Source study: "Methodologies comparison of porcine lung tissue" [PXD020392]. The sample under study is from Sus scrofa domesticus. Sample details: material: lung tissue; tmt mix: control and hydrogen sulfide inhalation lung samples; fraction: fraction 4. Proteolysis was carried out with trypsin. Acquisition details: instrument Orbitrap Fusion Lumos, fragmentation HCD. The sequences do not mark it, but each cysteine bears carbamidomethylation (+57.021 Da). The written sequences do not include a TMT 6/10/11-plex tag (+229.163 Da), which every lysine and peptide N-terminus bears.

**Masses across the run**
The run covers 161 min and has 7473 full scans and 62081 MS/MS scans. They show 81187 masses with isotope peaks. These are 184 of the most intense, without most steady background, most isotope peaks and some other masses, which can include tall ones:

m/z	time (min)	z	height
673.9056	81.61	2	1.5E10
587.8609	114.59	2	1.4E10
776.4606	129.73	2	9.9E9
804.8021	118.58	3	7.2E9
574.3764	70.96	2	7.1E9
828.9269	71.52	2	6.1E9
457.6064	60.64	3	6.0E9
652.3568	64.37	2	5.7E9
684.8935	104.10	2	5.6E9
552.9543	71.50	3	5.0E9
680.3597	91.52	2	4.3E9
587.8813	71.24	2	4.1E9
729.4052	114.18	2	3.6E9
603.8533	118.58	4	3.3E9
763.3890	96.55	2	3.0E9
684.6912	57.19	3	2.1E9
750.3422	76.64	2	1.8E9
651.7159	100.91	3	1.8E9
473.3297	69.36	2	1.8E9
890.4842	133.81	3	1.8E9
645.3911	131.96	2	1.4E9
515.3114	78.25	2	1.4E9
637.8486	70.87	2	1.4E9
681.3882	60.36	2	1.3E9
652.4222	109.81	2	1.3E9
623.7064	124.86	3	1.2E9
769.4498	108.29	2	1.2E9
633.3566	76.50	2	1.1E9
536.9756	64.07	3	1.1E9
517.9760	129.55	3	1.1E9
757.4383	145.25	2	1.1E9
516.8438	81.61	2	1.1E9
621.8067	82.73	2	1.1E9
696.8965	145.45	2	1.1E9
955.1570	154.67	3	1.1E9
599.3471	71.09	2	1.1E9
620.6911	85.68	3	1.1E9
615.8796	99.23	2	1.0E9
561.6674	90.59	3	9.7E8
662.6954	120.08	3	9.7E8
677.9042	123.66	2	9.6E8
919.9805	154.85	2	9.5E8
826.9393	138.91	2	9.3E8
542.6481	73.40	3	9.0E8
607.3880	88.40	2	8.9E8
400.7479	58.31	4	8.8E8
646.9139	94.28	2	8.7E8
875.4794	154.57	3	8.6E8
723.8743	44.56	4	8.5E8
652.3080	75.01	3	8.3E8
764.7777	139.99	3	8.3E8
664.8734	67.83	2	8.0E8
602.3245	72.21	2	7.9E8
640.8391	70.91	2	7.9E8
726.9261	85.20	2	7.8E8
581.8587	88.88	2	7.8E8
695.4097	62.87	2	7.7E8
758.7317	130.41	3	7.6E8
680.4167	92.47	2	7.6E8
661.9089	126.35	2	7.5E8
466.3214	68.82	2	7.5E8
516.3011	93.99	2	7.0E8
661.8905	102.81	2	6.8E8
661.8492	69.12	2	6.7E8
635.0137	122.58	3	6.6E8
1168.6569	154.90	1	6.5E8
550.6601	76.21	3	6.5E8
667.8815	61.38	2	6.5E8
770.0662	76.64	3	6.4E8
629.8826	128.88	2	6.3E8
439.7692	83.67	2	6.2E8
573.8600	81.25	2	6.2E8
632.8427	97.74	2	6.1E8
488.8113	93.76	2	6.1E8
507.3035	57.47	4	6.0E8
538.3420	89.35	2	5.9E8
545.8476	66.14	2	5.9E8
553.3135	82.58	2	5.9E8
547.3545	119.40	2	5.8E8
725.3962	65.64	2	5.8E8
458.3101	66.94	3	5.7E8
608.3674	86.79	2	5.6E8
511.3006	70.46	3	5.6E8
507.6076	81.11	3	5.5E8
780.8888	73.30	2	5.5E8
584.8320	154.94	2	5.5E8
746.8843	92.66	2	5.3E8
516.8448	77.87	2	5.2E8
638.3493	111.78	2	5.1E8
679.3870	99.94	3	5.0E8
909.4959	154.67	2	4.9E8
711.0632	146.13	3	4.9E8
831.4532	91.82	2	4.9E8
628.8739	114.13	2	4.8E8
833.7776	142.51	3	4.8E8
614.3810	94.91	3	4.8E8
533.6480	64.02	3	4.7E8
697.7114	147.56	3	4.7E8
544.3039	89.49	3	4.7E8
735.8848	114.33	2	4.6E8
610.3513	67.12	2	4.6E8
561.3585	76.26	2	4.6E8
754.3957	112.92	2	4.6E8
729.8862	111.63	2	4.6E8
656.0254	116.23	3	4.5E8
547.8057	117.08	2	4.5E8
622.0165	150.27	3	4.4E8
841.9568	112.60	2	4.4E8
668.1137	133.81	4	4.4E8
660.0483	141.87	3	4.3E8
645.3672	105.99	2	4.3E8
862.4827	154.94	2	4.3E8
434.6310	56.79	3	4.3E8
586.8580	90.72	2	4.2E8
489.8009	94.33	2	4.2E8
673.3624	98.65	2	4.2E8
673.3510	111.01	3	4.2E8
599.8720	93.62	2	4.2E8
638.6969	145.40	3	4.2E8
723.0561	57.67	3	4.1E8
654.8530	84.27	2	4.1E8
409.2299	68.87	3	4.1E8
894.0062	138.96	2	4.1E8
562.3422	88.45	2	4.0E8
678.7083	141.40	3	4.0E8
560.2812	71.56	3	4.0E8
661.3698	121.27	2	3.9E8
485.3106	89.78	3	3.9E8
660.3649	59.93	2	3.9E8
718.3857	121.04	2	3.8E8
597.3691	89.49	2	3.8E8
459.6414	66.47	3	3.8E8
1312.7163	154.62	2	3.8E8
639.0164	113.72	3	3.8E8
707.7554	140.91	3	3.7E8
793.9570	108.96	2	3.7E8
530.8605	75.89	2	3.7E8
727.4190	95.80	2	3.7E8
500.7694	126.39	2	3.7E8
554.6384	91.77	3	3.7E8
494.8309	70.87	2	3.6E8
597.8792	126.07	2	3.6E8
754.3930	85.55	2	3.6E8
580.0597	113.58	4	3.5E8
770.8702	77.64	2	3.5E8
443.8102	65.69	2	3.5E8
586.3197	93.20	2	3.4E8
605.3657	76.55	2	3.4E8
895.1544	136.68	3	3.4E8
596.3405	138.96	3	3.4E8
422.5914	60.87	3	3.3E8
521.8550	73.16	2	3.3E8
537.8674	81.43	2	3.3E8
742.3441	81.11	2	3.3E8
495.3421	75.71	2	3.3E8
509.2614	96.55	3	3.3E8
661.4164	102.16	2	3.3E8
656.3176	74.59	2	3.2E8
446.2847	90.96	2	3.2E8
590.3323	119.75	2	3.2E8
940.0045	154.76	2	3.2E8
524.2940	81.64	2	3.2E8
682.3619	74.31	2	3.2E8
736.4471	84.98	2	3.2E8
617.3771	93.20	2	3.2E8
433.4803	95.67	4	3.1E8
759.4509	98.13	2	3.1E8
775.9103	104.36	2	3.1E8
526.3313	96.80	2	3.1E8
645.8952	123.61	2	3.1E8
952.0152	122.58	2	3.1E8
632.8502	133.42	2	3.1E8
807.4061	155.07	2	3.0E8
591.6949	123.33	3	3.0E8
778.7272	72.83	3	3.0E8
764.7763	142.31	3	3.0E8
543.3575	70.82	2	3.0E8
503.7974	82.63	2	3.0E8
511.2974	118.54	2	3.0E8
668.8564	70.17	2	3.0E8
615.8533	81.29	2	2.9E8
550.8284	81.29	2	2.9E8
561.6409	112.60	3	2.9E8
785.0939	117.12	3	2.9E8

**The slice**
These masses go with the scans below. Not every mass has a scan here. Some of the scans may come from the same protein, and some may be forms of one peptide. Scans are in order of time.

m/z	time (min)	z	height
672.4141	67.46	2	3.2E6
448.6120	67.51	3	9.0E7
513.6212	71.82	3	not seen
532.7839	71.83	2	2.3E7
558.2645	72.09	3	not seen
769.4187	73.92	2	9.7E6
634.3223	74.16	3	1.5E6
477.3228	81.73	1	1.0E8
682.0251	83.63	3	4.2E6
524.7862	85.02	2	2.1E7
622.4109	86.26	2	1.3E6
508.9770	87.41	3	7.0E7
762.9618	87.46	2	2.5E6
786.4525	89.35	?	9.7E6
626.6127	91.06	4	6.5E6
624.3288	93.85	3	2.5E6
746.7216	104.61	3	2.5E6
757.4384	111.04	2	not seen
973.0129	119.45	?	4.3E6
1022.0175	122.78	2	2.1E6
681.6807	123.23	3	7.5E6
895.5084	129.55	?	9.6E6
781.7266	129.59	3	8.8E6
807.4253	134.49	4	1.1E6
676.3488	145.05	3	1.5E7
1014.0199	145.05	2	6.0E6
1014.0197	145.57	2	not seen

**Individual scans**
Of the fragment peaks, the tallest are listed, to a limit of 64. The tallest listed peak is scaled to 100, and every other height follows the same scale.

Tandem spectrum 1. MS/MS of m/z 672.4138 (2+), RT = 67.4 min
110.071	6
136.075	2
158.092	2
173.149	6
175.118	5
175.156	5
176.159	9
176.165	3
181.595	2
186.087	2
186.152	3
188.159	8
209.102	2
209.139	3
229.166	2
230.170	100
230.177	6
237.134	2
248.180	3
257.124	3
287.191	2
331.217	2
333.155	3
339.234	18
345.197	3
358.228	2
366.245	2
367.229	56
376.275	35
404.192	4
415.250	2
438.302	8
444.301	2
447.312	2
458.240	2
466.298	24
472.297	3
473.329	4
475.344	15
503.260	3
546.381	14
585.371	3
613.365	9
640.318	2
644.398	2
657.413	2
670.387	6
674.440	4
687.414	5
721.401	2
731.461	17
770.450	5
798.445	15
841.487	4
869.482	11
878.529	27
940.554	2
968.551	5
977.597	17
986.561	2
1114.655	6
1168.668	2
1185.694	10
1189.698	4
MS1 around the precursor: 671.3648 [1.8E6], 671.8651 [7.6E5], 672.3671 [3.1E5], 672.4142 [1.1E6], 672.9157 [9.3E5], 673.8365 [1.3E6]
Peak identities:
376.275	y1
475.344	y2
546.381	y3
674.440	y4
731.461	y5
878.529	y6
977.597	y7
367.229	b1
466.298	b2
613.365	b3
670.387	b4
798.445	b5
869.482	b6
968.551	b7
657.413	y4-NH3
339.234	a1
438.302	a2
585.371	a3
770.450	a5
841.487	a6
940.554	a7
158.092	internal GQ-CO
186.087	internal GQ
257.124	internal GQA
333.155	internal FGQ
404.192	internal FGQA
110.071	H immonium
230.170	whole tag
Top hit: HVFGQAVK (prob. 0.99)
Protein: Coronin (CORO1C, A0A8D1BY18)

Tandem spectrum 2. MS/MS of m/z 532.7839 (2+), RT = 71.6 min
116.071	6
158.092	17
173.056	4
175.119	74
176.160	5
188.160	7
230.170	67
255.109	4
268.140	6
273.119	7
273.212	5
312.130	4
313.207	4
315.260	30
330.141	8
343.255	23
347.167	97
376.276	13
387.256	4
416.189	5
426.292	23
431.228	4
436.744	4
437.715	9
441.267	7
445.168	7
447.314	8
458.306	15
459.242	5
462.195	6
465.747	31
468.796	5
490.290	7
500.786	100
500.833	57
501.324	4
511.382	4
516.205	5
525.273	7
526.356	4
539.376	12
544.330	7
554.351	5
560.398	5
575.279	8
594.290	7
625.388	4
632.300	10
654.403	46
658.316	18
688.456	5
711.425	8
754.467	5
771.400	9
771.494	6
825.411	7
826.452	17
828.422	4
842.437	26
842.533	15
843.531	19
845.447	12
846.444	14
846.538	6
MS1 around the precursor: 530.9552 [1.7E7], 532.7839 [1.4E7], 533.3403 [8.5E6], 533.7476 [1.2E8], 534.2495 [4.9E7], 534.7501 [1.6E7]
Peak identities:
175.119	y1
347.167	y3
462.195	y4
575.279	y5
343.255	b1
490.290	b2
158.092	y1-NH3
273.119	y2-NH3
330.141	y3-NH3
445.168	y4-NH3
658.316	y6-CH4SO
426.292	b2-CH4SO
539.376	b3-CH4SO
654.403	b4-CH4SO
711.425	b5-CH4SO
826.452	b6-CH4SO
315.260	a1
500.786	p-CH4SO^2
230.170	whole tag
Top hit: LM(+15.99)LDGDR (prob. 0.99)
Protein: Plastin-3 (PLS3, A0A4X1V9E1)

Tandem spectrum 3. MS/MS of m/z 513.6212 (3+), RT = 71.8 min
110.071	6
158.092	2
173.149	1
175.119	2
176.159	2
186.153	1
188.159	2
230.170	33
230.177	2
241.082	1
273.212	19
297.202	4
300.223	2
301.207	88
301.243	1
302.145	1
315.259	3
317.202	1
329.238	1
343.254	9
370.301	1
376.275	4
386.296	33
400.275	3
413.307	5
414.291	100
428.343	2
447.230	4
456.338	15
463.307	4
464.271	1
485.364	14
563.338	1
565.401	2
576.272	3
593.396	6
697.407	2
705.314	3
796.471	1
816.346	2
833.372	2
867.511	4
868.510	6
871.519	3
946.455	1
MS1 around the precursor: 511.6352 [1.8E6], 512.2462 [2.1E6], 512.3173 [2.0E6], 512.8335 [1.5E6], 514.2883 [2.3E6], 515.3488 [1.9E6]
Peak identities:
175.119	y1
447.230	y5
576.272	y6
705.314	y7
833.372	y8
946.455	y9
343.254	b1
456.338	b2
593.396	b3
297.202	b3^2
158.092	y1-NH3
302.145	y3-NH3
816.346	y8-NH3
315.259	a1
428.343	a2
565.401	a3
110.071	H immonium
230.170	whole tag
Top hit: IIHLQEEGASGR (prob. 0.99)
Protein: Diacylglycerol lipase-beta (DAGLB, A0A8W4F817)

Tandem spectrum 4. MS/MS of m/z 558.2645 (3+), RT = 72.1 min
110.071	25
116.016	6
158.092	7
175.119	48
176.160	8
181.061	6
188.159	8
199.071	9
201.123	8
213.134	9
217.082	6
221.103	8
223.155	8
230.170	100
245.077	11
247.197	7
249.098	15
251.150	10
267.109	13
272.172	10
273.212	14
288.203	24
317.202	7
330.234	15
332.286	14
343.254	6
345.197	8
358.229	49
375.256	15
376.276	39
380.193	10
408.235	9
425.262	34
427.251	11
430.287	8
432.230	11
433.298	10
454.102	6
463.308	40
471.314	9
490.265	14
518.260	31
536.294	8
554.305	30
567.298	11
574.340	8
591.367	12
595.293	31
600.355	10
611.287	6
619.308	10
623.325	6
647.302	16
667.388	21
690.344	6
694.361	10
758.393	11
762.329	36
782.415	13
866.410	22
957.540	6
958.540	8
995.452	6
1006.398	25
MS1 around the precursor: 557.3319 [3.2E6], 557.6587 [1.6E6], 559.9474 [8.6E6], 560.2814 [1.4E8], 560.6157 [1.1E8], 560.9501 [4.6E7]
Peak identities:
175.119	y1
288.203	y2
425.262	y3
213.134	y3^2
554.305	y4
667.388	y5
782.415	y6
358.229	b1
518.260	b2
647.302	b3
762.329	b4
1006.398	b6
158.092	y1-NH3
408.235	y3-NH3
536.294	y4-H2O
330.234	a1
490.265	a2
619.308	a3
217.082	internal ED-CO
223.155	internal HL-CO
245.077	internal ED
249.098	internal EH-H2O
251.150	internal HL
267.109	internal EH
380.193	internal LEH
110.071	H immonium
230.170	whole tag
Top hit: QCEDEDLEHLR (prob. 0.99)
Protein: Complement component C7 (C7, Q9TUQ3)

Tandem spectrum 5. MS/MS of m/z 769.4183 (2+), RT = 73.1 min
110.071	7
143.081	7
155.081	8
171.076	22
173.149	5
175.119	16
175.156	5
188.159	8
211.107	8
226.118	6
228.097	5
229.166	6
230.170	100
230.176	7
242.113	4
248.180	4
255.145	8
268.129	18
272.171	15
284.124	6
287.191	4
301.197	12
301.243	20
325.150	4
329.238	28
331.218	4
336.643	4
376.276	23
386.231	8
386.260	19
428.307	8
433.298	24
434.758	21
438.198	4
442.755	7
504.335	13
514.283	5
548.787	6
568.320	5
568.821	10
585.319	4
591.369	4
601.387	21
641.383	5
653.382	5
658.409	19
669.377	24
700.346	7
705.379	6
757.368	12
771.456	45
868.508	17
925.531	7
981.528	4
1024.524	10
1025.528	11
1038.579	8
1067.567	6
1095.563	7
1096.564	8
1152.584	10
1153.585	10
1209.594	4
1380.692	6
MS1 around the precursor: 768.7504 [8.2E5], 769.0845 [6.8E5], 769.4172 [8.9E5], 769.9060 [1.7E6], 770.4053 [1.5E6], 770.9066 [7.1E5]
Peak identities: none
Top hit: unassigned

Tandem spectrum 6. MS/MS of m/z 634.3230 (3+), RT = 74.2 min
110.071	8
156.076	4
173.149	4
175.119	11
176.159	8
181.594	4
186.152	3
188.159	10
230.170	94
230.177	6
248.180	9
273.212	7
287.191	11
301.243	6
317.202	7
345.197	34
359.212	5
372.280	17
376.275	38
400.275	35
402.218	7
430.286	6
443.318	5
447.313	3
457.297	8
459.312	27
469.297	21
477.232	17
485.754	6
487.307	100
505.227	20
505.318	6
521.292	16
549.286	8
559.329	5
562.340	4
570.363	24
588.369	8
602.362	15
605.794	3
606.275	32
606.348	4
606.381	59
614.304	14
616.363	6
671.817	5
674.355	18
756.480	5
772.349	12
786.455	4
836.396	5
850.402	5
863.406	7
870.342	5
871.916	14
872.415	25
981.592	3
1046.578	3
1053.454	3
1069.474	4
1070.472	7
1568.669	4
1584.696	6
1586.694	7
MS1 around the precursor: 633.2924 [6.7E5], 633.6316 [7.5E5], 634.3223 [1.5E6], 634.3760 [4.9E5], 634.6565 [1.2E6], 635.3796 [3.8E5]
Peak identities: none
Top hit: unassigned

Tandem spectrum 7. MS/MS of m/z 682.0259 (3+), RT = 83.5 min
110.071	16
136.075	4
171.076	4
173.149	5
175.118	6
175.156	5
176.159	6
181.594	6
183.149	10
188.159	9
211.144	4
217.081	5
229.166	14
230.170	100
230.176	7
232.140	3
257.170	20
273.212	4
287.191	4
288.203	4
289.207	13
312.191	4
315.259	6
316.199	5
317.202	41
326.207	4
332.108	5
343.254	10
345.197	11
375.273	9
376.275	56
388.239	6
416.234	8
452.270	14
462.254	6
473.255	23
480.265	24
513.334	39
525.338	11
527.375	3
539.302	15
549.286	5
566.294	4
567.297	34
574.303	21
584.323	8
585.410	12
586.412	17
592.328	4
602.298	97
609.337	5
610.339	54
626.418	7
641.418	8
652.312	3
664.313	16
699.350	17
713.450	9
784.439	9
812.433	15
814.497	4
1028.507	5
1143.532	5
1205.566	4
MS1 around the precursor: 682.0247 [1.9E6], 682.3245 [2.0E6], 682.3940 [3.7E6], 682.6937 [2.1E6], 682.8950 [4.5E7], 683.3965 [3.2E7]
Peak identities:
376.275	y1
513.334	y2
257.170	y2^2
626.418	y3
713.450	y4
814.497	y5
566.294	y8^2
567.297	y14^3
345.197	b1
416.234	b2
473.255	b3
602.298	b4
699.350	b5
812.433	b6
1028.507	b8
1143.532	b9
317.202	a1
388.239	a2
574.303	a4
784.439	a6
183.149	internal PI-CO
211.144	internal PI
217.081	internal TD
312.191	internal PIT
332.108	internal TDD
110.071	H immonium
230.170	whole tag
Top hit: DAGEPITDDSTSLHK (prob. 0.99)
Protein: FYVE and coiled-coil domain-containing protein 1 (FYCO1, A0A8D1HG04)

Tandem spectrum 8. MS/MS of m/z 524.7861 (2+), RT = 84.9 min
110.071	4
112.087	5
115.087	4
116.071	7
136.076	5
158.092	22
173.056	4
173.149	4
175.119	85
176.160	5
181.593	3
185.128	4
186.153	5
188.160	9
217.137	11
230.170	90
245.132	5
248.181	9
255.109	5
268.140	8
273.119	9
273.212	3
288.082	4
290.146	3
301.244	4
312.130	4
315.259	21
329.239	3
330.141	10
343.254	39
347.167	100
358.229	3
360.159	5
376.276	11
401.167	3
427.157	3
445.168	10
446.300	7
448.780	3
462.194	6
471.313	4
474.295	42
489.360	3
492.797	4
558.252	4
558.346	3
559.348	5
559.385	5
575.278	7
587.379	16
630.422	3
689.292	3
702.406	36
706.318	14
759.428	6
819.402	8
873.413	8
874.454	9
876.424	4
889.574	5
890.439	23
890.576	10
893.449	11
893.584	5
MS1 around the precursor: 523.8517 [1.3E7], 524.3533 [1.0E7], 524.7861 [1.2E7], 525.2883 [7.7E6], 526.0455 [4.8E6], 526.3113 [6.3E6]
Against scan 2, this peptide measures about 16.00 Da lighter. Shared peaks include scan 2's b1, y1, y3, y4 and y5. Shifted by that mass: scan 2's b2 to 474.295.
Peak identities:
175.119	y1
290.146	y2
347.167	y3
462.194	y4
575.278	y5
706.318	y6
343.254	b1
474.295	b2
587.379	b3
702.406	b4
759.428	b5
874.454	b6
158.092	y1-NH3
273.119	y2-NH3
330.141	y3-NH3
445.168	y4-NH3
558.252	y5-NH3
689.292	y6-NH3
315.259	a1
446.300	a2
559.385	a3
173.056	internal DG
217.137	internal ML-CO
245.132	internal ML
288.082	internal DGD
360.159	internal MLD
401.167	internal LDGD
112.087	R-NH3 immonium
230.170	whole tag
Top hit: LMLDGDR (prob. 0.99)
Protein: Plastin-3 (PLS3, A0A4X1V9E1)

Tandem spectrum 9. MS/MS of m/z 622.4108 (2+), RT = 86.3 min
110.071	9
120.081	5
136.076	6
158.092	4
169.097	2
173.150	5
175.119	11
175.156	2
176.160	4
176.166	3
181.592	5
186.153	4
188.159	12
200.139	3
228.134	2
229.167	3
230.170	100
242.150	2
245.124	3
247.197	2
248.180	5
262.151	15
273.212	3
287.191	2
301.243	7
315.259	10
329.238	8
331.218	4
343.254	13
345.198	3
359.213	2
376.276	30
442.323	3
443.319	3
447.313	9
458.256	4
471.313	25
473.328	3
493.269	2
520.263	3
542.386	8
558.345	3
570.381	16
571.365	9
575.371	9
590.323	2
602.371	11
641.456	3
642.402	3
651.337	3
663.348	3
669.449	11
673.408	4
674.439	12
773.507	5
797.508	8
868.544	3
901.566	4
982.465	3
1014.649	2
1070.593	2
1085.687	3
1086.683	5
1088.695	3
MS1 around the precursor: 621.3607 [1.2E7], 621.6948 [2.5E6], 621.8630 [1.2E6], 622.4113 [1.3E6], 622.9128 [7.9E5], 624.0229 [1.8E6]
Peak identities:
376.276	y1
447.313	y2
575.371	y3
674.439	y4
773.507	y5
901.566	y6
343.254	b1
471.313	b2
570.381	b3
669.449	b4
797.508	b5
868.544	b6
558.345	y3-NH3
315.259	a1
443.319	a2
542.386	a3
641.456	a4
230.170	whole tag
Top hit: LQVVQAK (prob. 0.99)
Protein: KAT8 regulatory NSL complex subunit 1 (KANSL1, A0A8D1WBD1)

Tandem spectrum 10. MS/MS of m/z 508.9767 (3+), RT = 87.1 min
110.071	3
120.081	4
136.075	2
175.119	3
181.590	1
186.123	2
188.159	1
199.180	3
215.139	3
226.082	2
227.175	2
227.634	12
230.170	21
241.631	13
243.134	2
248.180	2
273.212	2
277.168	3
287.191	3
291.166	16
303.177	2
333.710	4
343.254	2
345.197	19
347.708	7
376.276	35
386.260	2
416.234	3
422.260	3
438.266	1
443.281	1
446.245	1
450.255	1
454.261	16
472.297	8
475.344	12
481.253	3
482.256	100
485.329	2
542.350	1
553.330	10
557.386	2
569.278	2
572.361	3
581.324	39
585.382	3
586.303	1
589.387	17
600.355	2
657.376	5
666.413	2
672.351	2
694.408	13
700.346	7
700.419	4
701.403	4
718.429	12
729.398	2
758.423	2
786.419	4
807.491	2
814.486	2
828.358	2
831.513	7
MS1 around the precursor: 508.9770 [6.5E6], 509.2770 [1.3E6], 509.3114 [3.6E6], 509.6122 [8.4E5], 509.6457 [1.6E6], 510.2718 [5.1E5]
Peak identities:
376.276	y1
475.344	y2
589.387	y3
718.429	y4
831.513	y5
345.197	b1
482.256	b2
241.631	b2^2
581.324	b3
291.166	b3^2
694.408	b4
347.708	b4^2
807.491	b5
572.361	y3-NH3
700.419	y4-H2O
701.403	y4-NH3
814.486	y5-NH3
454.261	a2
553.330	a3
666.413	a4
199.180	internal LL-CO
215.139	internal LE-CO
227.175	internal LL
243.134	internal LE
110.071	H immonium
230.170	whole tag
Top hit: DHVLLENVK (prob. 0.99)
Protein: ATP-dependent (S)-NAD(P)H-hydrate dehydratase (NAXD, A0A8D1IDM8)

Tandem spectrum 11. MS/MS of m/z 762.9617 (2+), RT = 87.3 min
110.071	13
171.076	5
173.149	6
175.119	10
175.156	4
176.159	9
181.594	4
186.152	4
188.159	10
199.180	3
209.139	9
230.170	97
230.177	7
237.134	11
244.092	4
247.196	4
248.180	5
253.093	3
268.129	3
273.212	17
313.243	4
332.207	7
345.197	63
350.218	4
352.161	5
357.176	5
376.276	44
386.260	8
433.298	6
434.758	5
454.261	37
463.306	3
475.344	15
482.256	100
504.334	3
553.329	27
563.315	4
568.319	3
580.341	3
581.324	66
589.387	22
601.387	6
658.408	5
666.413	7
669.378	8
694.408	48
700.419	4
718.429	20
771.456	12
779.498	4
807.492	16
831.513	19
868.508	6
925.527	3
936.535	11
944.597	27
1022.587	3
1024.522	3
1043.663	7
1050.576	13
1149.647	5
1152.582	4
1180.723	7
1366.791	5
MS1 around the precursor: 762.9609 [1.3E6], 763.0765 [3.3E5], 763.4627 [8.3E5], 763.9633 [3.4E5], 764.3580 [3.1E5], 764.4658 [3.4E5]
The same neutral mass as scan 10, in a different charge state and at about the same time. Shared peaks include scan 10's b3, b4, b5, y1, y2, y3, y4 and y5.
Peak identities:
376.276	y1
475.344	y2
589.387	y3
718.429	y4
831.513	y5
944.597	y6
1043.663	y7
1180.723	y8
345.197	b1
482.256	b2
581.324	b3
694.408	b4
807.492	b5
936.535	b6
1050.576	b7
1149.647	b8
700.419	y4-H2O
563.315	b3-H2O
454.261	a2
553.329	a3
666.413	a4
779.498	a5
1022.587	a7
209.139	internal HV-CO
237.134	internal HV
244.092	internal EN
350.218	internal HVL
357.176	internal LEN
463.306	internal HVLL
110.071	H immonium
230.170	whole tag
Top hit: DHVLLENVK (prob. 0.99)
Protein: ATP-dependent (S)-NAD(P)H-hydrate dehydratase (NAXD, A0A8D1IDM8)

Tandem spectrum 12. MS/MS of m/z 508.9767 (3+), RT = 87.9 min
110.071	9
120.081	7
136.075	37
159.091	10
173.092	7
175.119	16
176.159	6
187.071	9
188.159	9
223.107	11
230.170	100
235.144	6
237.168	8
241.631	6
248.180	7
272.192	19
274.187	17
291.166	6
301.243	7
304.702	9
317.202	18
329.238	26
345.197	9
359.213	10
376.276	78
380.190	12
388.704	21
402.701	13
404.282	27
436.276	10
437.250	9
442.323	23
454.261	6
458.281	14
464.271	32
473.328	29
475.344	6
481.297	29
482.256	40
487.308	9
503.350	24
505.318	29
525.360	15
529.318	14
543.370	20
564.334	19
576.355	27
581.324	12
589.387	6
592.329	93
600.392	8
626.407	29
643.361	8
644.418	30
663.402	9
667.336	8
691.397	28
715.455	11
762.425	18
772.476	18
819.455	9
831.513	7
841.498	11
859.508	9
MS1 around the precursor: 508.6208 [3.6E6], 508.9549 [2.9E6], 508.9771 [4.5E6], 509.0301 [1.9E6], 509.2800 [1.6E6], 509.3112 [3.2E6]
The same precursor as scan 10. Recurring here: that scan's b2, b2^2, b3, b3^2, y1, y2, y3 and y5.
Peak identities:
376.276	y1
475.344	y2
589.387	y3
831.513	y5
345.197	b1
482.256	b2
241.631	b2^2
581.324	b3
291.166	b3^2
317.202	a1
454.261	a2
110.071	H immonium
230.170	whole tag
Top hit: DHVLLENVK (prob. 0.99)
Protein: ATP-dependent (S)-NAD(P)H-hydrate dehydratase (NAXD, A0A8D1IDM8)
Further peaks fit a co-eluting peptide: SFQVAGEAEK (3+), giving b2 464.271, y2 505.318, y3 576.355, b3 592.329, b4 691.397, b6 819.455

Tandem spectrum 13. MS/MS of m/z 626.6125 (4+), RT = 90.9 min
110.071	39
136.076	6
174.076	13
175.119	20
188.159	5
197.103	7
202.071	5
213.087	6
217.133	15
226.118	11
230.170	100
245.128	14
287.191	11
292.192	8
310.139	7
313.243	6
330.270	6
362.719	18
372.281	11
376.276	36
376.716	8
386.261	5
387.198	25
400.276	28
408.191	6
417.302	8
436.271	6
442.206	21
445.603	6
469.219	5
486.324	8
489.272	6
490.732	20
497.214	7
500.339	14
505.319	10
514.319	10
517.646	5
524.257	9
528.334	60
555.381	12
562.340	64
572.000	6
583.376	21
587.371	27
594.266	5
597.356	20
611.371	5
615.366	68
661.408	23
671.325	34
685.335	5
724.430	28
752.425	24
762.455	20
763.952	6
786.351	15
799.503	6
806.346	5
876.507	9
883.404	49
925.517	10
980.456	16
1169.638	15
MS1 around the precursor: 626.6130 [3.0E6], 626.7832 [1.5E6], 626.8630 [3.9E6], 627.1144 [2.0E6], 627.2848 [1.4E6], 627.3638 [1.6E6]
Peak identities:
376.276	y1
505.319	y2
562.340	y3
661.408	y4
762.455	y5
925.517	y6
1169.638	y8
763.952	y9^2
876.507	y11^2
287.191	b1
400.276	b2
528.334	b3
615.366	b4
752.425	b5
376.716	b5^2
489.272	b7^2
445.603	b8^3
597.356	b4-H2O
372.281	a2
500.339	a3
587.371	a4
724.430	a5
217.133	internal PF-CO
226.118	internal PQ
245.128	internal PF
408.191	internal PFY
486.324	internal QK
583.376	internal PQK
110.071	H immonium
136.076	Y immonium
230.170	whole tag
Top hit: GLQSHPQKPFYTVGEK (prob. 0.99)
Protein: Complement component C7 (C7, Q9TUQ3)

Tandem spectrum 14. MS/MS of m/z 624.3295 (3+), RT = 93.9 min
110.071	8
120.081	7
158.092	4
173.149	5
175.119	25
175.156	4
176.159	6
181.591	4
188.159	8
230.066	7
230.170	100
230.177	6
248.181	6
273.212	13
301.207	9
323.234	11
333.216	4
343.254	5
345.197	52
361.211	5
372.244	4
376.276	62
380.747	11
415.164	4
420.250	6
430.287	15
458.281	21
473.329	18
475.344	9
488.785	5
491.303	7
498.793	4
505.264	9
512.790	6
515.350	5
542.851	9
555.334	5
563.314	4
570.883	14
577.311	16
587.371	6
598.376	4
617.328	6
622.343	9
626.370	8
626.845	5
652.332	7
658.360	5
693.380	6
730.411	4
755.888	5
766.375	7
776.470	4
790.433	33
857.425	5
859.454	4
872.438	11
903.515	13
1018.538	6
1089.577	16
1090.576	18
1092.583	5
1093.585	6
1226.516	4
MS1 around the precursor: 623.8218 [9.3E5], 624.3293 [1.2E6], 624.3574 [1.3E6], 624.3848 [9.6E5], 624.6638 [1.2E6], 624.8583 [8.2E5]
Peak identities:
175.119	y1
323.234	y3^2
380.747	y4^2
488.785	y6^2
755.888	y11^2
361.211	b1
505.264	b3
652.332	b4
766.375	b5
1226.516	b9
158.092	y1-NH3
515.350	y2-NH3
333.216	a1
420.250	a2
120.081	F immonium
230.170	whole tag
Top hit: MSGFNETDDLKR (prob. 0.99)
Protein: Plastin-3 (PLS3, A0A4X1V9E1)

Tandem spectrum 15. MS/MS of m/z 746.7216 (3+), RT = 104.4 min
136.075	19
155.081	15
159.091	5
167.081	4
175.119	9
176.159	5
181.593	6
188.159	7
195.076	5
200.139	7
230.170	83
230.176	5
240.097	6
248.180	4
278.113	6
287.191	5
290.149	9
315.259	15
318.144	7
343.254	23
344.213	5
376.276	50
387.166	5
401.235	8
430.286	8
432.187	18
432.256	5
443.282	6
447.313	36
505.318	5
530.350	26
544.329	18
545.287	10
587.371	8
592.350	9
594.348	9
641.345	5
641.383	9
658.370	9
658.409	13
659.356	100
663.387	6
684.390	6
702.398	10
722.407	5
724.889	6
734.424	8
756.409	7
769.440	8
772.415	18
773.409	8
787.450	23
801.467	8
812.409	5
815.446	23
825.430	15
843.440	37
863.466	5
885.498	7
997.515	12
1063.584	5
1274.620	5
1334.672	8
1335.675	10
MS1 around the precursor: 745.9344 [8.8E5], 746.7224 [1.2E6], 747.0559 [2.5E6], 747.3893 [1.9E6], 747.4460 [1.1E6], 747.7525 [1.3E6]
Peak identities:
376.276	y1
447.313	y2
594.348	y3
722.407	y4
343.254	b1
430.286	b2
544.329	b3
659.356	b4
756.409	b5
843.440	b6
997.515	b8
1274.620	b10
530.350	y3-CH4SO
658.409	y4-CH4SO
787.450	y5-CH4SO
641.345	b4-H2O
825.430	b6-H2O
315.259	a1
815.446	a6
155.081	internal PG
278.113	internal YN
318.144	internal PGY
432.187	internal PGYN
136.075	Y immonium
230.170	whole tag
Top hit: ISNDPSPGYNIEQM(+15.99)AK (prob. 0.99)
Protein: N(6)-L-threonylcarbamoyladenine synthase (OSGEP, A0A8D0J405)

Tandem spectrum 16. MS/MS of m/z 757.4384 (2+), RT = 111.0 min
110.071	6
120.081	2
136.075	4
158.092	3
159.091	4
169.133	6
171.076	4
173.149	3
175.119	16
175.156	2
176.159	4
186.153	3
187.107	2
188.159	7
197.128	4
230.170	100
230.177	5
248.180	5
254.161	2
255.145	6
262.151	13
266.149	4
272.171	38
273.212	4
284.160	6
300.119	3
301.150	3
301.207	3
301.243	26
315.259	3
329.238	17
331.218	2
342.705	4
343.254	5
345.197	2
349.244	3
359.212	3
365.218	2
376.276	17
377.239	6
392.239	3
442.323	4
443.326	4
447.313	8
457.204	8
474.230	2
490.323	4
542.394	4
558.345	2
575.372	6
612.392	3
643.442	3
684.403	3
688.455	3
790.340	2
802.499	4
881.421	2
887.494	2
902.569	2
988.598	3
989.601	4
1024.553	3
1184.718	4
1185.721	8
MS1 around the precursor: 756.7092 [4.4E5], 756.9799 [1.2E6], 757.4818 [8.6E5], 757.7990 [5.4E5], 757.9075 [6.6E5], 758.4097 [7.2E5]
Peak identities:
175.119	y1
262.151	y2
887.494	y9
1024.553	y10
377.239	b1
490.323	b2
684.403	b4
158.092	y1-NH3
301.150	y6-NH3^2
349.244	a1
110.071	H immonium
120.081	F immonium
230.170	whole tag
Top hit: FLHGVIVAADSR (prob. 0.90)
Protein: Proteasome subunit beta (PSMB5, A0A4X1V3T5)
Further peaks fit a co-eluting peptide: VPVSVNLQAK (2+), giving y1 376.276, y2 447.313, y3 575.372, b4 612.392, y4 688.455, y5 802.499, y7 988.598, y9 1184.718

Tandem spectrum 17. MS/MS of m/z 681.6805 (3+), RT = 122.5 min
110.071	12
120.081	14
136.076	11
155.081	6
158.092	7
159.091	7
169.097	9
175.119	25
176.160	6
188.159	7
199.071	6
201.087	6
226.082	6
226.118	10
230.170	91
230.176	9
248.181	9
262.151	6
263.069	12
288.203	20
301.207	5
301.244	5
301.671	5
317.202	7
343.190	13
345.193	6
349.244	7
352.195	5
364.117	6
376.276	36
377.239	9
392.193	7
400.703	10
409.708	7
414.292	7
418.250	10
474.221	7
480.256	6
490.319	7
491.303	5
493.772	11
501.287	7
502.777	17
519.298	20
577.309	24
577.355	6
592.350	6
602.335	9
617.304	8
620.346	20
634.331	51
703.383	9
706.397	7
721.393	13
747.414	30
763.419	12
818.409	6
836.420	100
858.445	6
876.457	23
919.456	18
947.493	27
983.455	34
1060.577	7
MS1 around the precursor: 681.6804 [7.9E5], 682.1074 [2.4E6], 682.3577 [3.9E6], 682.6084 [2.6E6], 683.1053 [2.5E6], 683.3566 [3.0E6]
Peak identities:
175.119	y1
262.151	y2
480.256	y4
577.309	y5
634.331	y6
747.414	y7
876.457	y8
947.493	y9
1060.577	y10
317.202	b1
418.250	b2
519.298	b3
620.346	b4
721.393	b5
836.420	b6
983.455	b7
158.092	y1-NH3
392.193	y3-NH3
617.304	y6-NH3
858.445	y8-H2O
501.287	b3-H2O
602.335	b4-H2O
703.383	b5-H2O
818.409	b6-H2O
919.456	b7-CH4SO
491.303	a3
592.350	a4
155.081	internal GP
169.097	internal PA
201.087	internal AE
226.118	internal GPA
263.069	internal DM(+15.99)
364.117	internal TDM(+15.99)
120.081	F immonium
230.170	whole tag
Top hit: STTTTDM(+15.99)IAELGPAFSR (prob. 0.99)
Protein: ATP-dependent (S)-NAD(P)H-hydrate dehydratase (NAXD, A0A8D1IDM8)

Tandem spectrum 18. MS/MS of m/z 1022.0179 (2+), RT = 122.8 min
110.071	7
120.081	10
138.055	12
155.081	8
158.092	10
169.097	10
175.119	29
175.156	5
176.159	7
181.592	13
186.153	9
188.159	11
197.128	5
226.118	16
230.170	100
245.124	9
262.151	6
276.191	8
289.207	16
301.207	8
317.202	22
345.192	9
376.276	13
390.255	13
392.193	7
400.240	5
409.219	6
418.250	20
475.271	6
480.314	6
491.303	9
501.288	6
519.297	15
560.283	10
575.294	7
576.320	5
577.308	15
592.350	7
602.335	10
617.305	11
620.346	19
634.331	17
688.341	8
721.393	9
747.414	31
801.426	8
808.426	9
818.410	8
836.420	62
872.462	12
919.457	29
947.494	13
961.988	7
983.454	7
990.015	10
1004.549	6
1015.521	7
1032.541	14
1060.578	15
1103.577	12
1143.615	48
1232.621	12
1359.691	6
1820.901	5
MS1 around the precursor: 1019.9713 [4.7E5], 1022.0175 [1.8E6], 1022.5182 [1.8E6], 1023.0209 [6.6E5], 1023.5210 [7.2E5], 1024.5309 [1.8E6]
Same neutral mass as scan 17, in a different charge state and at about the same time. Recurring here: that scan's b7, y1, y2, y5, y6, y7, y9 and y10.
Peak identities:
175.119	y1
262.151	y2
409.219	y3
577.308	y5
634.331	y6
747.414	y7
947.494	y9
1060.578	y10
317.202	b1
418.250	b2
519.297	b3
620.346	b4
721.393	b5
836.420	b6
983.454	b7
158.092	y1-NH3
245.124	y2-NH3
392.193	y3-NH3
560.283	y5-NH3
617.305	y6-NH3
1143.615	y11-CH4SO
1359.691	y13-CH4SO
400.240	b2-H2O
501.288	b3-H2O
602.335	b4-H2O
818.410	b6-H2O
919.457	b7-CH4SO
1032.541	b8-CH4SO
1103.577	b9-CH4SO
1232.621	b10-CH4SO
289.207	a1
390.255	a2
491.303	a3
592.350	a4
808.426	a6
990.015	p-CH4SO^2
155.081	internal GP
169.097	internal PA
226.118	internal GPA
120.081	F immonium
230.170	whole tag
Top hit: STTTTDM(+15.99)IAELGPAFSR (prob. 0.99)
Protein: ATP-dependent (S)-NAD(P)H-hydrate dehydratase (NAXD, A0A8D1IDM8)

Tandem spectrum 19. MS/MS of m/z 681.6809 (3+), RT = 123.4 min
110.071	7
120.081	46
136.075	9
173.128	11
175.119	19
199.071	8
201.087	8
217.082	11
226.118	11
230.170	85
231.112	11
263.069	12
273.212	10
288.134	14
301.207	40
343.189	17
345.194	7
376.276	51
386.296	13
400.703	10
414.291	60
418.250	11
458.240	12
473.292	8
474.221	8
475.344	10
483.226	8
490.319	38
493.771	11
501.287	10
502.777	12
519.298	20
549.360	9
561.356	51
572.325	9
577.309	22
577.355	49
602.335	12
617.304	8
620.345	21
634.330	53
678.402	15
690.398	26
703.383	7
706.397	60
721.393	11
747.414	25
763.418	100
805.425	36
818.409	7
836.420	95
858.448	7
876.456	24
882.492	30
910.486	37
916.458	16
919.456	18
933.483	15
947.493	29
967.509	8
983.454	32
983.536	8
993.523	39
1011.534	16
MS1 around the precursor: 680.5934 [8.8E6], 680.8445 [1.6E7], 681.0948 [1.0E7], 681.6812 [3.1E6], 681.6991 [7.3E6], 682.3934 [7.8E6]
Same neutral mass as scan 18, at another charge. Shared peaks include that scan's b5, b6, b7, y1, y5, y6, y7 and y9.
Peak identities:
175.119	y1
577.309	y5
634.330	y6
747.414	y7
876.456	y8
947.493	y9
418.250	b2
519.298	b3
620.345	b4
721.393	b5
836.420	b6
983.454	b7
617.304	y6-NH3
858.448	y8-H2O
501.287	b3-H2O
602.335	b4-H2O
703.383	b5-H2O
818.409	b6-H2O
919.456	b7-CH4SO
226.118	internal GPA
120.081	F immonium
230.170	whole tag
Top hit: STTTTDM(+15.99)IAELGPAFSR (prob. 0.99)
Protein: ATP-dependent (S)-NAD(P)H-hydrate dehydratase (NAXD, A0A8D1IDM8)

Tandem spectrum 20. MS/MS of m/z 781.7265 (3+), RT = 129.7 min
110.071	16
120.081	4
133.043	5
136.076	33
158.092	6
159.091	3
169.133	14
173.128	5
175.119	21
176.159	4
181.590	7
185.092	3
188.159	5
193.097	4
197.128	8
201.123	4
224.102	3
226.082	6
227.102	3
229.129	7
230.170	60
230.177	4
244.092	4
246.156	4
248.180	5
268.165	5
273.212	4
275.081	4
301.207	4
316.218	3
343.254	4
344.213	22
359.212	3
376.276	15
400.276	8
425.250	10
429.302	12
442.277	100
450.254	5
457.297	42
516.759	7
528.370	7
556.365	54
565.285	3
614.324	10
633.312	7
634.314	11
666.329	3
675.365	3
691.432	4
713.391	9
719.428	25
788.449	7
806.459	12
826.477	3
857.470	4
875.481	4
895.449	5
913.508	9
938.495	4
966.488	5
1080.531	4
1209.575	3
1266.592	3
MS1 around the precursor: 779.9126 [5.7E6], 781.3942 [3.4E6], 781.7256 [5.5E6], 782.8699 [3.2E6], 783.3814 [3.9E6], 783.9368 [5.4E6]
Peak identities:
175.119	y1
246.156	y2
442.277	y4
614.324	y6
713.391	y7
826.477	y8
913.508	y9
344.213	b1
457.297	b2
556.365	b3
719.428	b4
806.459	b5
966.488	b6
1080.531	b7
1209.575	b8
1266.592	b9
158.092	y1-NH3
229.129	y2-NH3
425.250	y4-NH3
788.449	b5-H2O
316.218	a1
429.302	a2
528.370	a3
691.432	a4
938.495	a6
169.133	internal PV-CO
173.128	internal SL-CO
197.128	internal PV
201.123	internal SL
226.082	internal NE-H2O
244.092	internal NE
268.165	internal PVA
275.081	internal CN
133.043	C(cam) immonium
136.076	Y immonium
230.170	whole tag
Top hit: NIVYSCNEGYSLVGDPVAR as its M+1 isotope (prob. 0.99)
Protein: Complement component C7 (C7, Q9TUQ3)

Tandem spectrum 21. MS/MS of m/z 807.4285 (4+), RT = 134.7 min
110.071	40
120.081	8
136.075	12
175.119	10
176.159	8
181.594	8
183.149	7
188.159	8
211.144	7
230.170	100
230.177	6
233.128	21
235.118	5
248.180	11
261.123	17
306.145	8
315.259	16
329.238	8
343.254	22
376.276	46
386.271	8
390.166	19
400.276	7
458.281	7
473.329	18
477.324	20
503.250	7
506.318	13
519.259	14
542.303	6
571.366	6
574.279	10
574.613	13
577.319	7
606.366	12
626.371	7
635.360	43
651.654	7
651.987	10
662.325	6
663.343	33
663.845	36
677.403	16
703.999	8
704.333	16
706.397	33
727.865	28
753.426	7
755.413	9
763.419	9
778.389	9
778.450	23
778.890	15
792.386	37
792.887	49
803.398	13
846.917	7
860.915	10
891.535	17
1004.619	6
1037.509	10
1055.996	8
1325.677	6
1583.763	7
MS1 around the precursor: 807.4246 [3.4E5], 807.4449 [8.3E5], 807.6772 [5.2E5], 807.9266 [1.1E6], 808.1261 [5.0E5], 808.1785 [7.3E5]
Peak identities:
376.276	y1
477.324	y2
606.366	y3
677.403	y4
778.450	y5
891.535	y6
1004.619	y7
386.271	b1
577.319	b9^2
1325.677	b11
663.343	b11^2
727.865	b12^2
1583.763	b13
792.386	b13^2
860.915	b14^2
574.279	b14^3
703.999	b17^3
753.426	b4-NH3
390.166	internal PYE
503.250	internal PYEL
110.071	H immonium
136.075	Y immonium
230.170	whole tag
574.613	b14^3 iso1
663.845	b11^2 iso1
704.333	b17^3 iso1
792.887	b13^2 iso1
Top hit: RPWTPGSAAGDEEHPYELLLTAETK (prob. 0.99)
Protein: Ankyrin repeat and SAM domain-containing protein 1A (ANKS1A, A0A8D0UD10)

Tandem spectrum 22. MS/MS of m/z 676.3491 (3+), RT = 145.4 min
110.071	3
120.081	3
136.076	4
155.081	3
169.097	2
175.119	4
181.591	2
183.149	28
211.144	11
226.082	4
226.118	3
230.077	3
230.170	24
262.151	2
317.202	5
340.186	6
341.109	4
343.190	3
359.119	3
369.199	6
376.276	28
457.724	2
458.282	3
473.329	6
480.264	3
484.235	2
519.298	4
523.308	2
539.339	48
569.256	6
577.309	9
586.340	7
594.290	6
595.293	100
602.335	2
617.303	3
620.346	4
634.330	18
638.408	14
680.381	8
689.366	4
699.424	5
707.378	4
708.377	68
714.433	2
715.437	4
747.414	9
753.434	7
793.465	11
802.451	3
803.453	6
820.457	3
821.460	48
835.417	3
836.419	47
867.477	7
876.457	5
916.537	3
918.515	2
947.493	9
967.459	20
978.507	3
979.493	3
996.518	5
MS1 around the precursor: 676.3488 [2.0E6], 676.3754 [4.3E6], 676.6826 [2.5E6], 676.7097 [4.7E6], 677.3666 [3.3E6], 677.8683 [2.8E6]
Relative to scan 17, the neutral mass is about 15.99 Da lighter. Shared peaks include that scan's b6, y1, y2, y5, y6, y7, y8 and y9. Moved by the same mass: that scan's b7 to 967.459.
Peak identities:
175.119	y1
262.151	y2
577.309	y5
634.330	y6
747.414	y7
876.457	y8
947.493	y9
317.202	b1
519.298	b3
620.346	b4
836.419	b6
967.459	b7
617.303	y6-NH3
602.335	b4-H2O
226.118	internal GPA
120.081	F immonium
230.170	whole tag
Top hit: STTTTDMIAELGPAFSR (prob. 0.99)
Protein: ATP-dependent (S)-NAD(P)H-hydrate dehydratase (NAXD, A0A8D1IDM8)

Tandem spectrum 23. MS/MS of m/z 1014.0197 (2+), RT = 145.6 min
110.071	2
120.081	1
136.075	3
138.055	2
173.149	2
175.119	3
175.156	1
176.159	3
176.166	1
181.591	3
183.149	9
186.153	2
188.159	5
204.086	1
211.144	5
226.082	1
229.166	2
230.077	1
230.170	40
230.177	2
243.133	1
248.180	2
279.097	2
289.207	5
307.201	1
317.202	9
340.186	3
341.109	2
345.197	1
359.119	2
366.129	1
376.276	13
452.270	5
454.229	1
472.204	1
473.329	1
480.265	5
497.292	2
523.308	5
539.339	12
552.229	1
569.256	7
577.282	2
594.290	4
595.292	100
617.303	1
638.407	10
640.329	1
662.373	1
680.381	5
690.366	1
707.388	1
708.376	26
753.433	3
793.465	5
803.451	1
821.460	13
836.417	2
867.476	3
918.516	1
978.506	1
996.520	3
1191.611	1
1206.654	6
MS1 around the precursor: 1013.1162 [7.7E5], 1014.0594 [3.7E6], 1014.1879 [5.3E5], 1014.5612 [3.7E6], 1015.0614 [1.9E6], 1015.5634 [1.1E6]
The same neutral mass as scan 22, at another charge and at about the same time. Recurring here: that scan's b1, b6 and y1.
Peak identities:
175.119	y1
1191.611	y11
317.202	b1
836.417	b6
617.303	y6-NH3
289.207	a1
120.081	F immonium
230.170	whole tag
Top hit: STTTTDMIAELGPAFSR (prob. 0.90)
Protein: ATP-dependent (S)-NAD(P)H-hydrate dehydratase (NAXD, A0A8D1IDM8)

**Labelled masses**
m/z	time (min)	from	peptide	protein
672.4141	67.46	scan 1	HVFGQAVK	CORO1C
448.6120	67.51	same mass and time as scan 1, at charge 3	HVFGQAVK	CORO1C
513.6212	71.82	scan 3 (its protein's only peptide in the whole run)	IIHLQEEGASGR	DAGLB (rests on one peptide)
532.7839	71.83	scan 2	LM(+15.99)LDGDR	PLS3
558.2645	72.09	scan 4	QCEDEDLEHLR	C7
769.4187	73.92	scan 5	unknown	-
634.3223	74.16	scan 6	unknown	-
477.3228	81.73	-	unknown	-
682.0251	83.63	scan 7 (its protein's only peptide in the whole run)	DAGEPITDDSTSLHK	FYCO1 (rests on one peptide)
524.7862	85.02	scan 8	LMLDGDR	PLS3
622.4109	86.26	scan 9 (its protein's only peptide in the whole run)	LQVVQAK	KANSL1 (rests on one peptide)
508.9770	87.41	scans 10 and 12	DHVLLENVK	NAXD
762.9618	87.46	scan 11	DHVLLENVK	NAXD
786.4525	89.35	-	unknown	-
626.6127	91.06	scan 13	GLQSHPQKPFYTVGEK	C7
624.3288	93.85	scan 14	MSGFNETDDLKR	PLS3
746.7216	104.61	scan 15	ISNDPSPGYNIEQM(+15.99)AK	OSGEP
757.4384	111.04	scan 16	FLHGVIVAADSR	PSMB5
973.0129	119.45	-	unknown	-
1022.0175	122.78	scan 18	STTTTDM(+15.99)IAELGPAFSR	NAXD
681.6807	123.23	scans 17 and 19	STTTTDM(+15.99)IAELGPAFSR	NAXD
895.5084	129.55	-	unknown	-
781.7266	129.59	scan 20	NIVYSCNEGYSLVGDPVAR as its M+1 isotope	C7
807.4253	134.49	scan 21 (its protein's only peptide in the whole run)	RPWTPGSAAGDEEHPYELLLTAETK	ANKS1A (rests on one peptide)
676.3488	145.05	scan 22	STTTTDMIAELGPAFSR	NAXD
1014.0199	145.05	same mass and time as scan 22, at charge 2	STTTTDMIAELGPAFSR	NAXD
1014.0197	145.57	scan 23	STTTTDMIAELGPAFSR	NAXD

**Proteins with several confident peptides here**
- Scans 2, 8 and 14: 2 peptides of Plastin-3 (PLS3, A0A4X1V9E1). These scans cover residues 60-66 and 334-345 of its 639 residues.
- Scans 4, 13 and 20: 3 peptides of Complement component C7 (C7, Q9TUQ3). These scans cover residues 544-554, 594-612 and 639-654 of its 843 residues.
- Scans 10, 11, 12, 17, 18, 19, 22 and 23: 2 peptides of ATP-dependent (S)-NAD(P)H-hydrate dehydratase (NAXD, A0A8D1IDM8). These scans cover residues 157-165 and 327-343 of its 347 residues.